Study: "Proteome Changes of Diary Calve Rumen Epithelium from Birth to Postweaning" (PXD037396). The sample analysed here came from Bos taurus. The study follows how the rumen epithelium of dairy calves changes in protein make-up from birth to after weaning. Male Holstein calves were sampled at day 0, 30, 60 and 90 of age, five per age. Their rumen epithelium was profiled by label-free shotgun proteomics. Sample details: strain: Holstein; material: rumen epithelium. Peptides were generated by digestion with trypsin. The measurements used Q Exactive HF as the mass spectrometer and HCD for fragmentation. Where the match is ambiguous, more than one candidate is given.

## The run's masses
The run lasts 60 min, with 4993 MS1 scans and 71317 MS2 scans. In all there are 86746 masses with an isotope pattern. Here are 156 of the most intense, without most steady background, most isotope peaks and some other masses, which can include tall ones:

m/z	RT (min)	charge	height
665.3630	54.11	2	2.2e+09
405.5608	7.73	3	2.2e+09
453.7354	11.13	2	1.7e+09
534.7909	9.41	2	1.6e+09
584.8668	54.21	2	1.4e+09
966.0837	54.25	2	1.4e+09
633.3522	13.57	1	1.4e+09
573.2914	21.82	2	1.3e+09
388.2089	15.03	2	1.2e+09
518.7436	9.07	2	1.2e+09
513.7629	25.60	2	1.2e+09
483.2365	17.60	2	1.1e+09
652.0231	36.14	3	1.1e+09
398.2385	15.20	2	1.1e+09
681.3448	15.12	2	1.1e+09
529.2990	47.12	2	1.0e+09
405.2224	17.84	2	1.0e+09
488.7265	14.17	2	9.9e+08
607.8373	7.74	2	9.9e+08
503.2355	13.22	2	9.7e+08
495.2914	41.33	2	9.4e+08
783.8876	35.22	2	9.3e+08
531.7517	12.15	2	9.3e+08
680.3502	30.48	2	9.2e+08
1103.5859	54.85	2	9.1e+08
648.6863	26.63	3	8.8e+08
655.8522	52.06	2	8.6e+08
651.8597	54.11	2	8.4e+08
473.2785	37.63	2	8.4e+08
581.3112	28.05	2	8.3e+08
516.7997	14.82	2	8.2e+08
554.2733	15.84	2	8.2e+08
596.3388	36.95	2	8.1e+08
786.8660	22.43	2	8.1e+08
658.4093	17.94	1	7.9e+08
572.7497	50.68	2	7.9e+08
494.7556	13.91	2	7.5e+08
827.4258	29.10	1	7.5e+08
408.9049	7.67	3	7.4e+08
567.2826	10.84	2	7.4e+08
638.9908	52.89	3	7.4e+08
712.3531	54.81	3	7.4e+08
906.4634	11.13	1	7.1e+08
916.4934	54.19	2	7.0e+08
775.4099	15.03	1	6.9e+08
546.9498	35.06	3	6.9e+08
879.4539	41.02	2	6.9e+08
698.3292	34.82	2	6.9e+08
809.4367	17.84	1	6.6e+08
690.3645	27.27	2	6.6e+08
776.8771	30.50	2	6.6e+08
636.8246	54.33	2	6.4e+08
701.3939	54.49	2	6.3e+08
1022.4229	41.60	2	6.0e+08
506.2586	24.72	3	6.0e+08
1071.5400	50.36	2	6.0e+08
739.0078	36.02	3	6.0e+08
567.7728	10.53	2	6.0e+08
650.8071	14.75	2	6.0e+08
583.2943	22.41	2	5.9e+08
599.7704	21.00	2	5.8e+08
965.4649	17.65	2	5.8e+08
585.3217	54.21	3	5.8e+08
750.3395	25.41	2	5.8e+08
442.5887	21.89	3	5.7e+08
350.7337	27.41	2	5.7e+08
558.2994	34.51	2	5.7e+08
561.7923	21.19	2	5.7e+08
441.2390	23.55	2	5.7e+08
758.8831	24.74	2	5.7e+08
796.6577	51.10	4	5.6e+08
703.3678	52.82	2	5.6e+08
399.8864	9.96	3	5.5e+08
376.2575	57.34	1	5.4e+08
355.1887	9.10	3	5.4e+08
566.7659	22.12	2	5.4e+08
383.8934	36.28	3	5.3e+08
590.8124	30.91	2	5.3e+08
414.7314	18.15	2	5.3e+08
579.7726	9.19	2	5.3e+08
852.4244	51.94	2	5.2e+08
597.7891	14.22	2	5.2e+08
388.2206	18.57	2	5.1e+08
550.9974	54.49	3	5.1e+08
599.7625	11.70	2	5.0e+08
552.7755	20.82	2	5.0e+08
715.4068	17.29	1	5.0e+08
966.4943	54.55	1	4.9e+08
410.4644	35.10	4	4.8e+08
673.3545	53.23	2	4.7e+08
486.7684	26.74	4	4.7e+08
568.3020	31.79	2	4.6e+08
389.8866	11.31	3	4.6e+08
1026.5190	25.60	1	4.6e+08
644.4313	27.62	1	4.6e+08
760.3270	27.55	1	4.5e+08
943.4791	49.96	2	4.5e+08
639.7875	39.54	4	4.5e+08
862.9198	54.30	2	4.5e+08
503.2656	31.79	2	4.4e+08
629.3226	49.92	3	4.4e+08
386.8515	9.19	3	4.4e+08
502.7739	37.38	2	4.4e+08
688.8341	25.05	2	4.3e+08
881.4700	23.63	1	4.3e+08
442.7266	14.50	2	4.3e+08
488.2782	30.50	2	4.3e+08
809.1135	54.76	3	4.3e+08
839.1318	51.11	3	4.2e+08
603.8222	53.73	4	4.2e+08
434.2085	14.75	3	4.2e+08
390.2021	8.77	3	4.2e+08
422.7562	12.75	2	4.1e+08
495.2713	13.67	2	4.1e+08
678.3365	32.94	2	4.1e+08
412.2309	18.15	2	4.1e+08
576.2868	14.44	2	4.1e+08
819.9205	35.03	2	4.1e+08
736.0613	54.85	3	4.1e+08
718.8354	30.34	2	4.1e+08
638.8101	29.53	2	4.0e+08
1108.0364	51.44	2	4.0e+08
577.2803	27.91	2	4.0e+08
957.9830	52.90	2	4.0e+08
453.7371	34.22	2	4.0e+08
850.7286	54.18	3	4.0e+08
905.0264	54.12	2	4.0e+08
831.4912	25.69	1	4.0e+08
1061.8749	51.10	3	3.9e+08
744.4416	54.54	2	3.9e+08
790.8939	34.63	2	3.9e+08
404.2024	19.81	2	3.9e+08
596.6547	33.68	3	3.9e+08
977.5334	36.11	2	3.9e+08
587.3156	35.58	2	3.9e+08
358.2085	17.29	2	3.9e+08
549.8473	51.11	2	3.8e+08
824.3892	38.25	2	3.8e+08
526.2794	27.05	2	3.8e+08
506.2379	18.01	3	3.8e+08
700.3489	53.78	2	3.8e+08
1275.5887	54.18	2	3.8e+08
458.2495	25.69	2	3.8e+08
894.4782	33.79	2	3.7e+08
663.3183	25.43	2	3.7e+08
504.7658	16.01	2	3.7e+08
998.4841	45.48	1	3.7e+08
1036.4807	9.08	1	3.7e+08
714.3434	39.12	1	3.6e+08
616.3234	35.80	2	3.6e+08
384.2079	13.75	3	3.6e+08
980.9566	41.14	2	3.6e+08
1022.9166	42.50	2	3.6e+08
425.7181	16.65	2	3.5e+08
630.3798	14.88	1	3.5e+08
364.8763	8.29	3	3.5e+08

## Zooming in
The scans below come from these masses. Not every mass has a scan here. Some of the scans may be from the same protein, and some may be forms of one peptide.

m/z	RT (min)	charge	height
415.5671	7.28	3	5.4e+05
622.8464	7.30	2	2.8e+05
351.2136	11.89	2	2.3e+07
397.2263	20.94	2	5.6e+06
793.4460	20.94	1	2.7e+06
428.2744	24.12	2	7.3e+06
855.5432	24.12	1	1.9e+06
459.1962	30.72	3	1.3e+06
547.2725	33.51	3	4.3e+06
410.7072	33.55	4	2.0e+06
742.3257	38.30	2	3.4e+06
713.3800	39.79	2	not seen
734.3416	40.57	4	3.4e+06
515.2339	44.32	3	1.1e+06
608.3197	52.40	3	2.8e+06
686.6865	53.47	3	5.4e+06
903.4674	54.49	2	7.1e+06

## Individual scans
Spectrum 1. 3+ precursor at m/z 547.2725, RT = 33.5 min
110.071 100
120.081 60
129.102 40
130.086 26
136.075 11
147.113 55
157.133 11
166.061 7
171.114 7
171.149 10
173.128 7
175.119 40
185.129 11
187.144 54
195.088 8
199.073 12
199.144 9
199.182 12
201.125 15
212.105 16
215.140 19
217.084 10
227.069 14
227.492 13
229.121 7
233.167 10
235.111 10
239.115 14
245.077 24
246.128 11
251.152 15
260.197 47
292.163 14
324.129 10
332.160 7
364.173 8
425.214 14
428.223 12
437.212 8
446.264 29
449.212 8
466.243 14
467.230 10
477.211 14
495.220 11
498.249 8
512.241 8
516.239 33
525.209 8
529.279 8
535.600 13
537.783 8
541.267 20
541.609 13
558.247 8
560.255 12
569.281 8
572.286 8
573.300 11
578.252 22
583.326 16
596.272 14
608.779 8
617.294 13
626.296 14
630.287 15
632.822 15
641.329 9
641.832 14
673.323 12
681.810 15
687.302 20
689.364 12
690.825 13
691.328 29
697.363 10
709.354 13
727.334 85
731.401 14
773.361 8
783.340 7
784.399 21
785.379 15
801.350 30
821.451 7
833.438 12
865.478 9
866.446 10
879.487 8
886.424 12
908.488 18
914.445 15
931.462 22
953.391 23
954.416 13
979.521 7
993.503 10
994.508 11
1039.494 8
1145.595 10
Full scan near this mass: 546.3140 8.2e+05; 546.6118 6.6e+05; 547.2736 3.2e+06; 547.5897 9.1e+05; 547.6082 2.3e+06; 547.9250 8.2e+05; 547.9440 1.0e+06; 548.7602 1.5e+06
Fragment annotation:
m/z 147.113: y1
m/z 260.197: y2
m/z 446.264: y4
m/z 583.326: y5
m/z 292.163: y5^2
m/z 697.363: y6
m/z 784.399: y7
m/z 931.462: y8
m/z 466.243: y8^2
m/z 1145.595: y10
m/z 573.300: y10^2
m/z 641.832: y11^2
m/z 428.223: y11^3
m/z 245.077: b2
m/z 495.220: b4
m/z 596.272: b5
m/z 709.354: b6
m/z 626.296: b11^2
m/z 690.825: b12^2
m/z 129.102: y1-18
m/z 130.086: y1-17
m/z 914.445: y8-17
m/z 632.822: y11-18^2
m/z 689.364: y12-18^2
m/z 227.069: b2-18
m/z 477.211: b4-18
m/z 578.252: b5-18
m/z 1039.494: b9-18
m/z 617.294: b11-18^2
m/z 681.810: b12-18^2
m/z 217.084: a2
m/z 541.267: parent-18^3
m/z 187.144: int. TL-28
m/z 195.088: int. HG
m/z 201.125: int. DL-28
m/z 215.140: int. TL
m/z 229.121: int. DL
m/z 239.115: int. HT
m/z 251.152: int. LH
m/z 324.129: int. HGE
m/z 437.212: int. HGEI
m/z 110.071: immonium H
m/z 120.081: immonium F
Proposed peptide: EDLHTLFSNHGEIK
Est. probability: 99%
Protein: Lupus La protein homolog (SSB, P10881)

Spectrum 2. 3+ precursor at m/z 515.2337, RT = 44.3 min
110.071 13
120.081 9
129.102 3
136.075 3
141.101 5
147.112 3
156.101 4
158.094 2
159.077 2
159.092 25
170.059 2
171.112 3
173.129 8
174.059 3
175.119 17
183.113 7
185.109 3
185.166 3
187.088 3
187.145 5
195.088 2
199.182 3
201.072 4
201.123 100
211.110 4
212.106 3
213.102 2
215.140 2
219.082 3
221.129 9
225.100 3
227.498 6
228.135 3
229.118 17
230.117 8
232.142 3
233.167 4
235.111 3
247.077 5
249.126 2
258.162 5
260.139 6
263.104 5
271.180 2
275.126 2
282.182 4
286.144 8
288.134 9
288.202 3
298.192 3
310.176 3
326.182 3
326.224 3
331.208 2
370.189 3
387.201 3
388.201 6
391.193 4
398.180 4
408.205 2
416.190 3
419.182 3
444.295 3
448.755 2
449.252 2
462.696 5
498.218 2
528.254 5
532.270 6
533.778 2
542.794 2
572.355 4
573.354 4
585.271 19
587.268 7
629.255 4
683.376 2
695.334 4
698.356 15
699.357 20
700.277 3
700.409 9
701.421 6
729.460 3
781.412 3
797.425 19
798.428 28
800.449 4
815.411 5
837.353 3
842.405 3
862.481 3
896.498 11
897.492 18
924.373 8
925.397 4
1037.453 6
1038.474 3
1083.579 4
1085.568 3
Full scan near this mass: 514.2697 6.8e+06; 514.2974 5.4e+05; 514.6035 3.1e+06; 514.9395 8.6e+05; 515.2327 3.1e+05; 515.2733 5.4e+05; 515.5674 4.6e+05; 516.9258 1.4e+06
Fragment annotation:
m/z 175.119: y1
m/z 498.218: y3
m/z 629.255: y4
m/z 700.277: y5
m/z 837.353: y6
m/z 419.182: y6^2
m/z 924.373: y7
m/z 462.696: y7^2
m/z 1037.453: y8
m/z 247.077: b2
m/z 158.094: y1-17
m/z 219.082: a2
m/z 110.071: immonium H
m/z 120.081: immonium F
m/z 136.075: immonium Y
Proposed peptide: MDFILSHAMYC(cam)R
Est. probability: 90%
Protein: UDP-glucose ceramide glucosyltransferase-like 1 (UGGT1, A0AAA9TE87)
Another precursor seems to contribute: DLGATWVVLGHSER [z=3] - b2 229.118, y3 391.193, y4 528.254, y5 585.271, y6 698.356, y7 797.425, y8 896.498

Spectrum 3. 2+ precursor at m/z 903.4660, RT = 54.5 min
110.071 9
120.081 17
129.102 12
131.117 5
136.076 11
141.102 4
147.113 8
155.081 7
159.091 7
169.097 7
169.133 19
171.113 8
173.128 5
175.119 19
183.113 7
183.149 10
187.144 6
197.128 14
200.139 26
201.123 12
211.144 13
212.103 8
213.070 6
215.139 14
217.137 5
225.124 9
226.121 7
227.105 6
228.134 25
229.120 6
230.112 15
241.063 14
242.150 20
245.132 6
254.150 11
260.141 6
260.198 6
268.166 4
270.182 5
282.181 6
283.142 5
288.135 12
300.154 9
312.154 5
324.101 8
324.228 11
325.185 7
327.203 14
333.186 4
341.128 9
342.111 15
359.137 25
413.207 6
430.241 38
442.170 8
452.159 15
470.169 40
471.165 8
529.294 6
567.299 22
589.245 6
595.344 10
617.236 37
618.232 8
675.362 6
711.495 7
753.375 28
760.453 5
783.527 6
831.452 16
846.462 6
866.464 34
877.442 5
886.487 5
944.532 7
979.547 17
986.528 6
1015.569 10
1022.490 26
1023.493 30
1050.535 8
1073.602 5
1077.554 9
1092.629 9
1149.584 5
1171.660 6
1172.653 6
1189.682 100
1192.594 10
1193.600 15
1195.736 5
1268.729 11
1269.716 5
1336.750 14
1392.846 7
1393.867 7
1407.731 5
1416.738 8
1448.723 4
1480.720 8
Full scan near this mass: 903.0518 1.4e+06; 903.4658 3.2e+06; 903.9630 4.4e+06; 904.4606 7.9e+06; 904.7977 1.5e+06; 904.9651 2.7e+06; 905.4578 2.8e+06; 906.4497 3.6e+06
Fragment annotation:
m/z 175.119: y1
m/z 333.186: y3
m/z 430.241: y4
m/z 567.299: y5
m/z 753.375: y6
m/z 866.464: y7
m/z 979.547: y8
m/z 1092.629: y9
m/z 1189.682: y10
m/z 595.344: y10^2
m/z 1336.750: y11
m/z 241.063: b2
m/z 342.111: b3
m/z 470.169: b4
m/z 617.236: b5
m/z 1171.660: y10-18
m/z 1172.653: y10-17
m/z 324.101: b3-18
m/z 452.159: b4-18
m/z 213.070: a2
m/z 589.245: a5
m/z 183.149: int. PL-28
m/z 211.144: int. PL
m/z 212.103: int. TQ-18
m/z 230.112: int. TQ
m/z 324.228: int. PLI
m/z 760.453: int. PLILWH
m/z 110.071: immonium H
m/z 120.081: immonium F
m/z 159.091: immonium W
Proposed peptide: C(pyrocam)PTQFPLILWHPSAR
Est. probability: 75%
Protein: Protein Niban 2 (NIBAN2, A0AAA9RW37), if the peptide is right

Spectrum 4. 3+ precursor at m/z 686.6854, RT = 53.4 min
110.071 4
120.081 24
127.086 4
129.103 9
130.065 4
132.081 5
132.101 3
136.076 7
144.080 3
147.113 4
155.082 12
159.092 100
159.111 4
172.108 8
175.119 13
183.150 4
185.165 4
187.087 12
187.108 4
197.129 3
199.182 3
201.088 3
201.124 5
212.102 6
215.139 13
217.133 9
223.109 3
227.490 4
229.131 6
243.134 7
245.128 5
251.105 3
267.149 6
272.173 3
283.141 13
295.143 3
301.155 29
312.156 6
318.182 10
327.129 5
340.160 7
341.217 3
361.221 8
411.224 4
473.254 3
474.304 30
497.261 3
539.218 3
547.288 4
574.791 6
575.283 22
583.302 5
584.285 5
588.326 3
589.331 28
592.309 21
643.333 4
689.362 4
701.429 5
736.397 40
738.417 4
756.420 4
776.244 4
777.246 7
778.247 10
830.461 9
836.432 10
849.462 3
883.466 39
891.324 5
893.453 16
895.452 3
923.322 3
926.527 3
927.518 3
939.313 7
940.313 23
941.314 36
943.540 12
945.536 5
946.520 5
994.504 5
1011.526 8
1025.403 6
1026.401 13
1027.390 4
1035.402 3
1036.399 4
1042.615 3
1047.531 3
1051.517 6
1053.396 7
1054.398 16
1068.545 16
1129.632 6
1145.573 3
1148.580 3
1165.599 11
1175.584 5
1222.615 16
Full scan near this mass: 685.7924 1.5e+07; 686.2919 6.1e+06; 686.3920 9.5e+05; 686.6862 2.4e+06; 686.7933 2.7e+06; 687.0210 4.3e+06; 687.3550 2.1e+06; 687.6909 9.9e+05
Fragment annotation:
m/z 175.119: y1
m/z 361.221: y3
m/z 474.304: y4
m/z 589.331: y5
m/z 736.397: y6
m/z 883.466: y7
m/z 1011.526: y8
m/z 1068.545: y9
m/z 1165.599: y10
m/z 583.302: y10^2
m/z 1222.615: y11
m/z 592.309: b5
m/z 689.362: b6
m/z 836.432: b7
m/z 893.453: b8
m/z 1047.531: b10
m/z 1175.584: b11
m/z 172.108: y3-18^2
m/z 994.504: y8-17
m/z 497.261: y8-18^2
m/z 1051.517: y9-17
m/z 1148.580: y10-17
m/z 574.791: y10-17^2
m/z 575.283: b5-17
m/z 212.102: int. GPG
m/z 283.141: int. PGQ
m/z 340.160: int. GPGQ
m/z 584.285: int. PFGPGQ
m/z 120.081: immonium F
m/z 136.076: immonium Y
Proposed peptide: KVSYNPFGPGQFFDLSVR
Est. probability: 99%
Protein: Galectin-4 (LGALS4, Q3T0D6)

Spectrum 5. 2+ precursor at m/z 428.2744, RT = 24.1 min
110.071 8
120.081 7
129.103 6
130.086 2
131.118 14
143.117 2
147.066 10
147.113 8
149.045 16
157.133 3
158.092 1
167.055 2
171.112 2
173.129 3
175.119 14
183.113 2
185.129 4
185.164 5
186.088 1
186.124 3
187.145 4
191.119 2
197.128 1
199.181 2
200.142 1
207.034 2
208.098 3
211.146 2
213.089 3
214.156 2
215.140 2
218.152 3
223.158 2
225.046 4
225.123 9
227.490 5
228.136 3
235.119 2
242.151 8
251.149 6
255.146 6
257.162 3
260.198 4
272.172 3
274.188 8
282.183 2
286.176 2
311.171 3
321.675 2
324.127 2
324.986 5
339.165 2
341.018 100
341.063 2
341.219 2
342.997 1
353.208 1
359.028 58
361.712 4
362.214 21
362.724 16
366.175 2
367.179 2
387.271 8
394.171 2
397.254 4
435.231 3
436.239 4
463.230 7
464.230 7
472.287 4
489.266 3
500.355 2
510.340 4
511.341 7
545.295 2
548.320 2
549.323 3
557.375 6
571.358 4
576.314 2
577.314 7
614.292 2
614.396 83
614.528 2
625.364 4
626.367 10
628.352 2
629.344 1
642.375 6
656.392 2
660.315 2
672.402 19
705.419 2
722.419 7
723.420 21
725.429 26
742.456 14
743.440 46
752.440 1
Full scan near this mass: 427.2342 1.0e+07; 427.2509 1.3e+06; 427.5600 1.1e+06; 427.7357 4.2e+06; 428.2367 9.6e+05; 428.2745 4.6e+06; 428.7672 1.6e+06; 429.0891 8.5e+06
Fragment annotation:
m/z 175.119: y1
m/z 274.188: y2
m/z 387.271: y3
m/z 500.355: y4
m/z 557.375: y5
m/z 614.396: y6
m/z 742.456: y7
m/z 242.151: b2
m/z 158.092: y1-17
m/z 257.162: y2-17
m/z 725.429: y7-17
m/z 225.123: b2-17
m/z 339.165: b4-17
m/z 214.156: a2
m/z 228.136: int. GGL
m/z 341.219: int. GGLI
Proposed peptide: LQGGLIVR
Est. probability: 99%
Protein: Galectin-4 (LGALS4, Q3T0D6)

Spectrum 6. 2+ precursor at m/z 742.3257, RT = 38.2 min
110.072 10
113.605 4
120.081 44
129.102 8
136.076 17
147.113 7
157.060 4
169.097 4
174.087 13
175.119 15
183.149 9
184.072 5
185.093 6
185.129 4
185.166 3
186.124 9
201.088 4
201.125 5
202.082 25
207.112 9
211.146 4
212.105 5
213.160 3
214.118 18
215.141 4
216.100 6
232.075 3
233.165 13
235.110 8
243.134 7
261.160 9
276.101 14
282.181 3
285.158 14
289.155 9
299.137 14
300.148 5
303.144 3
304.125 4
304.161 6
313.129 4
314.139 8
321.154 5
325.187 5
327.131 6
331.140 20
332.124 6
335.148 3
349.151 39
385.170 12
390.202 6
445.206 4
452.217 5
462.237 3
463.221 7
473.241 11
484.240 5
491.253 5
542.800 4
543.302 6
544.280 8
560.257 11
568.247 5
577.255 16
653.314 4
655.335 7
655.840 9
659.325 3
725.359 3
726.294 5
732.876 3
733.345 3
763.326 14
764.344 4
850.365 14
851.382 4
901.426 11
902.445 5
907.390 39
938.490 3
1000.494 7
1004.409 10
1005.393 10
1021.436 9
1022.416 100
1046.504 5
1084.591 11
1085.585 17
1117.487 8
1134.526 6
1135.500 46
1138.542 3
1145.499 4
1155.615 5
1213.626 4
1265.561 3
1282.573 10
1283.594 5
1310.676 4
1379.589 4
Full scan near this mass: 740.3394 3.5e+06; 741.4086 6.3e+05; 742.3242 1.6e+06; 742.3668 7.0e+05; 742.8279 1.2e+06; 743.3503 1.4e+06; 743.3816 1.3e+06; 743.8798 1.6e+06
Fragment annotation:
m/z 175.119: y1
m/z 304.161: y2
m/z 763.326: y6
m/z 850.365: y7
m/z 1022.416: y9
m/z 1135.500: y10
m/z 568.247: y10^2
m/z 1282.573: y11
m/z 202.082: b2
m/z 349.151: b3
m/z 462.237: b4
m/z 577.255: b5
m/z 907.390: b8
m/z 1004.409: y9-18
m/z 1005.393: y9-17
m/z 1117.487: y10-18
m/z 1265.561: y11-17
m/z 184.072: b2-18
m/z 331.140: b3-18
m/z 332.124: b3-17
m/z 445.206: b4-17
m/z 174.087: a2
m/z 321.154: a3
m/z 233.165: int. FL-28
m/z 261.160: int. FL
m/z 463.221: int. SFLN(deam)
m/z 120.081: immonium F
Proposed peptide: NSFLN(deam)GSWGSEER
Est. probability: 99%
Protein: Galectin-4 (LGALS4, Q3T0D6)

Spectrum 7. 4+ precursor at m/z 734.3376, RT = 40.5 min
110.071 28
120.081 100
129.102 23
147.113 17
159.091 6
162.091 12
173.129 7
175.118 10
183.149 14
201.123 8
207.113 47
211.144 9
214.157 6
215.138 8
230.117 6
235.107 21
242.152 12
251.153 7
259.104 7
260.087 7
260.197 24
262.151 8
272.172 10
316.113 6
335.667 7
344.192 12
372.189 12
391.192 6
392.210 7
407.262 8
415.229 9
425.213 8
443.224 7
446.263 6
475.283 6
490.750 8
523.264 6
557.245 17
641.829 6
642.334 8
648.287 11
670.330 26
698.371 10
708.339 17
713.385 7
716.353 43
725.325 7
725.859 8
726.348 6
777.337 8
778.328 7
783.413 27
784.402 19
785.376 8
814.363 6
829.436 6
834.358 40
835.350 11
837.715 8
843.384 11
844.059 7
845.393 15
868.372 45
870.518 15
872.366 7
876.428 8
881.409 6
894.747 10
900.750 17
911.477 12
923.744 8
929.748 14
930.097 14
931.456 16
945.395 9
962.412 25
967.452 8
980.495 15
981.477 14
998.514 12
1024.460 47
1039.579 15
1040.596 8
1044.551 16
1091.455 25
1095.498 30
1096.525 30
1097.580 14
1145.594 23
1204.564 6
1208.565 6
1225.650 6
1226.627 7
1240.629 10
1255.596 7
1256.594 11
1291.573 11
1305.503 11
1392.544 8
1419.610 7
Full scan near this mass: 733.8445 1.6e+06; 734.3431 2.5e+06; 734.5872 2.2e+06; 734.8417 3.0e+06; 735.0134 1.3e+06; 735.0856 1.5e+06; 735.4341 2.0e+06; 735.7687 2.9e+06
Compared with scan 1, the neutral mass is about 1294.53 Da heavier. Recurring here: scan 1's y1, y2, y4, y7, y8, y10 and y11^2.
Fragment annotation:
m/z 147.113: y1
m/z 260.197: y2
m/z 446.263: y4
m/z 784.402: y7
m/z 931.456: y8
m/z 1044.551: y9
m/z 1145.594: y10
m/z 641.829: y11^2
m/z 698.371: y12^2
m/z 843.384: y21^3
m/z 900.750: y23^3
m/z 929.748: y24^3
m/z 235.107: b2
m/z 930.097: b24^3
m/z 129.102: y1-18
m/z 1255.596: y21-18^2
m/z 207.113: a2
m/z 260.087: int. SGD
m/z 110.071: immonium H
m/z 120.081: immonium F
m/z 642.334: y11^2 iso1
Proposed peptide: FSGDLDDQTC(cam)REDLHTLFSNHGEIK
Est. probability: 99%
Protein: Lupus La protein homolog (SSB, P10881)

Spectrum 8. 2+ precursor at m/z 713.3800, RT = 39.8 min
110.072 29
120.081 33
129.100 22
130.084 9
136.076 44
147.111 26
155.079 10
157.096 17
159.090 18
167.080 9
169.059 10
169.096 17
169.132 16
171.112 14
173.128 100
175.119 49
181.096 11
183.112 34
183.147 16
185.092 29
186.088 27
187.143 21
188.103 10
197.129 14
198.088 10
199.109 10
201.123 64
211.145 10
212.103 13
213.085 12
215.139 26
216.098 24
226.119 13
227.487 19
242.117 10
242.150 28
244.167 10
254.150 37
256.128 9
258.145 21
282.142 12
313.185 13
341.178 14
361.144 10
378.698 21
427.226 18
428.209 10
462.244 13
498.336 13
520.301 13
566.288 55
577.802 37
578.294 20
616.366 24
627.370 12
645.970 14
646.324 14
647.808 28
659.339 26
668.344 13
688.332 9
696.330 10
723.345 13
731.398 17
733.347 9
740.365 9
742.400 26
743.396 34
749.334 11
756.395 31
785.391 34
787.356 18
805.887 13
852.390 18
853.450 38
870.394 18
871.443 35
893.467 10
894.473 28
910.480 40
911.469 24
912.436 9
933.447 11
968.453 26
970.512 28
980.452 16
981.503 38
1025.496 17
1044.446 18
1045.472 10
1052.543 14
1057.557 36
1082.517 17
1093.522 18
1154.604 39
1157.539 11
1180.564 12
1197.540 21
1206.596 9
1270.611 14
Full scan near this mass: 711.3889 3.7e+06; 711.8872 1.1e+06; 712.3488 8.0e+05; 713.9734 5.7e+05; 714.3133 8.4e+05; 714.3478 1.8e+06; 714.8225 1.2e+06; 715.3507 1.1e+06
Fragment annotation:
m/z 175.119: y1
m/z 498.336: y4
m/z 627.370: y5
m/z 742.400: y6
m/z 871.443: y7
m/z 970.512: y8
m/z 1057.557: y9
m/z 1154.604: y10
m/z 577.802: y10^2
m/z 201.123: b2
m/z 1025.496: b10
m/z 853.450: y7-18
m/z 427.226: y7-18^2
m/z 183.112: b2-18
m/z 254.150: b3-18
m/z 173.128: a2
m/z 244.167: a3
m/z 256.128: int. SAP
Proposed peptide: LSAPSVEDEPLLR
Est. probability: 99%
Protein: Ribonucleoside-diphosphate reductase subunit M2 (RRM2, A0AAA9TZT4)

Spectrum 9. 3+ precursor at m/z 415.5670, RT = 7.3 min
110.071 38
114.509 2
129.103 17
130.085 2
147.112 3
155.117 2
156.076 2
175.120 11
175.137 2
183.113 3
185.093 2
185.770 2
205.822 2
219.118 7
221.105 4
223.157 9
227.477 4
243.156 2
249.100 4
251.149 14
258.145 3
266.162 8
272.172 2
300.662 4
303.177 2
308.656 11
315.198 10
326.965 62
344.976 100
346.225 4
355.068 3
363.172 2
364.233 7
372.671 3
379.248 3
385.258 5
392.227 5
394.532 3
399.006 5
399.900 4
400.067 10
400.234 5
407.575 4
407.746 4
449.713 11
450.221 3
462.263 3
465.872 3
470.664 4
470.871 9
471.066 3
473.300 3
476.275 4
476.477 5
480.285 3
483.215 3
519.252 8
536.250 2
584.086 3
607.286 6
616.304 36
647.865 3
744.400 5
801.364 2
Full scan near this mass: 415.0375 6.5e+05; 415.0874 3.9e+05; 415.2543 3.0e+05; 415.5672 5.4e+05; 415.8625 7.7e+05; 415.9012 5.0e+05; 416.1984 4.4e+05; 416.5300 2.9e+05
Fragment annotation:
m/z 175.120: y1
m/z 303.177: y2
m/z 519.252: y4
m/z 616.304: y5
m/z 308.656: y5^2
m/z 744.400: y6
m/z 251.149: b2
m/z 364.233: b3
m/z 315.198: b5^2
m/z 346.225: b3-18
m/z 223.157: a2
m/z 379.248: int. LHK
m/z 110.071: immonium H
Proposed peptide: HLLHKPSEQR
Est. probability: 99%
Protein: Ribonucleoside-diphosphate reductase subunit M2 (RRM2, A0AAA9TZT4)

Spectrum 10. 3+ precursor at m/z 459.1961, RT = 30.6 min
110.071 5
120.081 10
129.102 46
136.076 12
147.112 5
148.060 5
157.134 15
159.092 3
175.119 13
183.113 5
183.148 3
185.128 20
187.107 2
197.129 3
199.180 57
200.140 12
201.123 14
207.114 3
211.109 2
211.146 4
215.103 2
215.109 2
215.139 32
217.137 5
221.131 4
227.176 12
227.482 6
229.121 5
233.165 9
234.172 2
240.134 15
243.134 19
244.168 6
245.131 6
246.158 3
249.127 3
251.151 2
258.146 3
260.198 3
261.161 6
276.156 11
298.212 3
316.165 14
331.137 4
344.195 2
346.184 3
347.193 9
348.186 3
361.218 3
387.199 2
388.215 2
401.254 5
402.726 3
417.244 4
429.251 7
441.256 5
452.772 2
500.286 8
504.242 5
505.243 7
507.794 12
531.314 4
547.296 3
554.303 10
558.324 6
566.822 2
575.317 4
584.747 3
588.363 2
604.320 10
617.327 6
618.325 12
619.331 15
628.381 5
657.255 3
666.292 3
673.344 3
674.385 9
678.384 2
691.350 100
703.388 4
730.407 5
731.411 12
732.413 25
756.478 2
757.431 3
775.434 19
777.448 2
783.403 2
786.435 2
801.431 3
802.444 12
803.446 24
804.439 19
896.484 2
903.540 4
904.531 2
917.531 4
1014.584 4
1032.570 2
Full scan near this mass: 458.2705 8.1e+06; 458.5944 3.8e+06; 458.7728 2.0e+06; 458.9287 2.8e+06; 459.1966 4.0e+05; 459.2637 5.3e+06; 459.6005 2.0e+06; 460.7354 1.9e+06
Fragment annotation: nothing assigned
Proposed peptide: unidentified

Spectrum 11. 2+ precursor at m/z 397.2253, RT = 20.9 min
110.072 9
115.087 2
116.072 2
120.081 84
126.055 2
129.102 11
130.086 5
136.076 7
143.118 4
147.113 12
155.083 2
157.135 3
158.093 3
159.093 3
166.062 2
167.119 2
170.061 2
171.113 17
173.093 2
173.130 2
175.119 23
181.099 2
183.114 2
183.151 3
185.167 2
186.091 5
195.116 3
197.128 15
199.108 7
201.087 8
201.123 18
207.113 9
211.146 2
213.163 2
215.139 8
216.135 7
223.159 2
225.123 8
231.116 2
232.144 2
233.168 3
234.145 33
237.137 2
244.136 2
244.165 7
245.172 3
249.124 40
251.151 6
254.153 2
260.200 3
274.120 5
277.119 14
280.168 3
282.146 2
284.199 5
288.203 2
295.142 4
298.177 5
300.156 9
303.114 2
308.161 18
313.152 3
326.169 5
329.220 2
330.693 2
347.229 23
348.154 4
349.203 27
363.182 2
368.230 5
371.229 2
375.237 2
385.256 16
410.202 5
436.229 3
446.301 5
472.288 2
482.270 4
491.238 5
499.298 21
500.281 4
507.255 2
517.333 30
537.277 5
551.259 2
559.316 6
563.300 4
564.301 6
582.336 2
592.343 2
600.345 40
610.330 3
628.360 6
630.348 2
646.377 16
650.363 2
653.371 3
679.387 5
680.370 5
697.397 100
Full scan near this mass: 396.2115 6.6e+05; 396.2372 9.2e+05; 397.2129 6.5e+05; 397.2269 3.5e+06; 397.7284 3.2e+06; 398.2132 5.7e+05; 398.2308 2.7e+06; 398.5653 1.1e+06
Fragment annotation:
m/z 147.113: y1
m/z 234.145: y2
m/z 347.229: y3
m/z 446.301: y4
m/z 517.333: y5
m/z 646.377: y6
m/z 277.119: b2
m/z 348.154: b3
m/z 129.102: y1-18
m/z 130.086: y1-17
m/z 216.135: y2-18
m/z 329.220: y3-18
m/z 215.139: y4-17^2
m/z 249.124: a2
m/z 282.146: int. EAV-18
m/z 284.199: int. AVL
m/z 300.156: int. EAV
m/z 371.229: int. AVLS
m/z 120.081: immonium F
Proposed peptide: FEAVLSK
Est. probability: 99%
Protein: Protein Niban 2 (NIBAN2, A0AAA9RW37)

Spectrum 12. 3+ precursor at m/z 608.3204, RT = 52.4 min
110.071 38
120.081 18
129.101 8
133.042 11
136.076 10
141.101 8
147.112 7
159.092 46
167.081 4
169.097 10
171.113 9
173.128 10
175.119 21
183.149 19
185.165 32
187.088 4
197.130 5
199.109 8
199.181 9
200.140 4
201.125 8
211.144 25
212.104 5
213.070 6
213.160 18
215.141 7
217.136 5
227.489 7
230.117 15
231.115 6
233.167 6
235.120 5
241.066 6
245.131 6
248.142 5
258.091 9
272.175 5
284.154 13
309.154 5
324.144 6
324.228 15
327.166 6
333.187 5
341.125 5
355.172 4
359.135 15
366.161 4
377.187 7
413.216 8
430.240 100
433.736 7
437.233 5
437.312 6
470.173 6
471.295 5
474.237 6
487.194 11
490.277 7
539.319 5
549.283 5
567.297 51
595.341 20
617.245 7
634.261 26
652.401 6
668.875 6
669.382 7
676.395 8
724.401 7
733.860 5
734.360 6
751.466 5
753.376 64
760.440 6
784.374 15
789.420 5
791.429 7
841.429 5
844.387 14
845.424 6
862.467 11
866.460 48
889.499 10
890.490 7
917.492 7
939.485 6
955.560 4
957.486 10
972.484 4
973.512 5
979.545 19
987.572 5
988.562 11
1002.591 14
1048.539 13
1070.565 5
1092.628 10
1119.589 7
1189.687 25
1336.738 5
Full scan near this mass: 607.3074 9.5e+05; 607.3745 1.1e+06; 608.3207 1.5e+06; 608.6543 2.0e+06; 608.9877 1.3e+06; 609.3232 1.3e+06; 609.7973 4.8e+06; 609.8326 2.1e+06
Fragment annotation:
m/z 175.119: y1
m/z 333.187: y3
m/z 430.240: y4
m/z 567.297: y5
m/z 284.154: y5^2
m/z 753.376: y6
m/z 377.187: y6^2
m/z 866.460: y7
m/z 433.736: y7^2
m/z 979.545: y8
m/z 490.277: y8^2
m/z 1092.628: y9
m/z 1189.687: y10
m/z 595.341: y10^2
m/z 1336.738: y11
m/z 668.875: y11^2
m/z 258.091: b2
m/z 359.135: b3
m/z 487.194: b4
m/z 634.261: b5
m/z 844.387: b7
m/z 957.486: b8
m/z 1070.565: b9
m/z 413.216: y4-17
m/z 549.283: y5-18
m/z 724.401: y12-17^2
m/z 341.125: b3-18
m/z 470.173: b4-17
m/z 617.245: b5-17
m/z 939.485: b8-18
m/z 133.042: a1
m/z 171.113: int. PT-28
m/z 183.149: int. PL-28
m/z 199.109: int. PT
m/z 211.144: int. PL
m/z 235.120: int. HP
m/z 309.154: int. PTQ-18
m/z 324.144: int. WH
m/z 324.228: int. PLI
m/z 327.166: int. PTQ
m/z 437.312: int. PLIL
m/z 471.295: int. FPLI
m/z 110.071: immonium H
m/z 120.081: immonium F
m/z 159.092: immonium W
m/z 669.382: y11^2 iso1
Proposed peptide: C(cam)PTQFPLILWHPSAR
Est. probability: 99%
Protein: Protein Niban 2 (NIBAN2, A0AAA9RW37)

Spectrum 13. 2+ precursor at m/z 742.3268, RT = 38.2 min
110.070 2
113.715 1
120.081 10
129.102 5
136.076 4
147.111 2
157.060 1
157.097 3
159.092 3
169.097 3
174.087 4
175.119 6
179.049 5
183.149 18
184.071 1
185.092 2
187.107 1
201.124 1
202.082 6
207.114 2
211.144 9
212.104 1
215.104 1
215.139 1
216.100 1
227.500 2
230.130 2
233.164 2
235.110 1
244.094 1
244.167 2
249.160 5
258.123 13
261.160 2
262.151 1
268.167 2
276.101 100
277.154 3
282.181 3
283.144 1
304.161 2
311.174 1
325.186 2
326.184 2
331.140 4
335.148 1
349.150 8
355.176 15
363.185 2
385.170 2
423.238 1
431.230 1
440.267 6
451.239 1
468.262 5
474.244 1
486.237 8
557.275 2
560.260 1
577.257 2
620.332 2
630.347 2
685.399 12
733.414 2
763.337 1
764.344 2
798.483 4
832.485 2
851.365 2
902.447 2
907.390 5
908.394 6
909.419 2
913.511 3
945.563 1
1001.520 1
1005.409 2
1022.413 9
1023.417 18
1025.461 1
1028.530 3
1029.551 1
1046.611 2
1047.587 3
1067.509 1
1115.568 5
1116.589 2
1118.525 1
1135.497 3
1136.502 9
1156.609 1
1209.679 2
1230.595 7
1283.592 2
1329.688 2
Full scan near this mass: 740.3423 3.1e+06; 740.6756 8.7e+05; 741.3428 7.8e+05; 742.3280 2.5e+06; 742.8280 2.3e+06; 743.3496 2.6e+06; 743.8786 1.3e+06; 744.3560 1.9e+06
Same precursor as scan 6 and at about the same time. Recurring here: scan 6's b3, b5, b8, y1, y2, y6, y9 and y10.
Fragment annotation:
m/z 175.119: y1
m/z 304.161: y2
m/z 763.337: y6
m/z 1022.413: y9
m/z 1135.497: y10
m/z 202.082: b2
m/z 349.150: b3
m/z 577.257: b5
m/z 907.390: b8
m/z 184.071: b2-18
m/z 331.140: b3-18
m/z 174.087: a2
m/z 120.081: immonium F
m/z 159.092: immonium W
Proposed peptide: NSFLN(deam)GSWGSEER
Est. probability: 90%
Protein: Galectin-4 (LGALS4, Q3T0D6)

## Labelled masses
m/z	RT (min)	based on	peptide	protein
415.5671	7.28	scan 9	HLLHKPSEQR	RRM2
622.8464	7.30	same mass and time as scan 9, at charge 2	HLLHKPSEQR	RRM2
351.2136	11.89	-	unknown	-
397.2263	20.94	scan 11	FEAVLSK	NIBAN2
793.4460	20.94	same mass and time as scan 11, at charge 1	FEAVLSK	NIBAN2
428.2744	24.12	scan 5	LQGGLIVR	LGALS4
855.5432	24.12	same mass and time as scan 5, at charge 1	LQGGLIVR	LGALS4
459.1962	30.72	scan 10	unknown	-
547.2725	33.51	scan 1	EDLHTLFSNHGEIK	SSB
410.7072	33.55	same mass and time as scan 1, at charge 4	EDLHTLFSNHGEIK	SSB
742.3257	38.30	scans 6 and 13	NSFLN(deam)GSWGSEER	LGALS4
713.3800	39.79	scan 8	LSAPSVEDEPLLR	RRM2
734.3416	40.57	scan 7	FSGDLDDQTC(cam)REDLHTLFSNHGEIK	SSB
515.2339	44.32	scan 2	MDFILSHAMYC(cam)R	UGGT1
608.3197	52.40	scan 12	C(cam)PTQFPLILWHPSAR	NIBAN2
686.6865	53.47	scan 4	KVSYNPFGPGQFFDLSVR	LGALS4
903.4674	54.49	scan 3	C(pyrocam)PTQFPLILWHPSAR (uncertain)	NIBAN2, if the peptide is right

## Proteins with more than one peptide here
- Scans 1 and 7: 2 peptides of Lupus La protein homolog (SSB, P10881). These scans cover residues 236-260 of its 404 residues.
- Scans 4, 5, 6 and 13: 3 peptides of Galectin-4 (LGALS4, Q3T0D6). These scans cover residues 207-214 and 258-288 of its 332 residues.
- Scans 8 and 9: 2 peptides of Ribonucleoside-diphosphate reductase subunit M2 (RRM2, A0AAA9TZT4). These scans cover residues 102-114 and 319-328 of its 429 residues.
- Scans 11 and 12: 2 peptides of Protein Niban 2 (NIBAN2, A0AAA9RW37). These scans cover residues 294-308 and 427-433 of its 885 residues. Scan 3 may belong here too.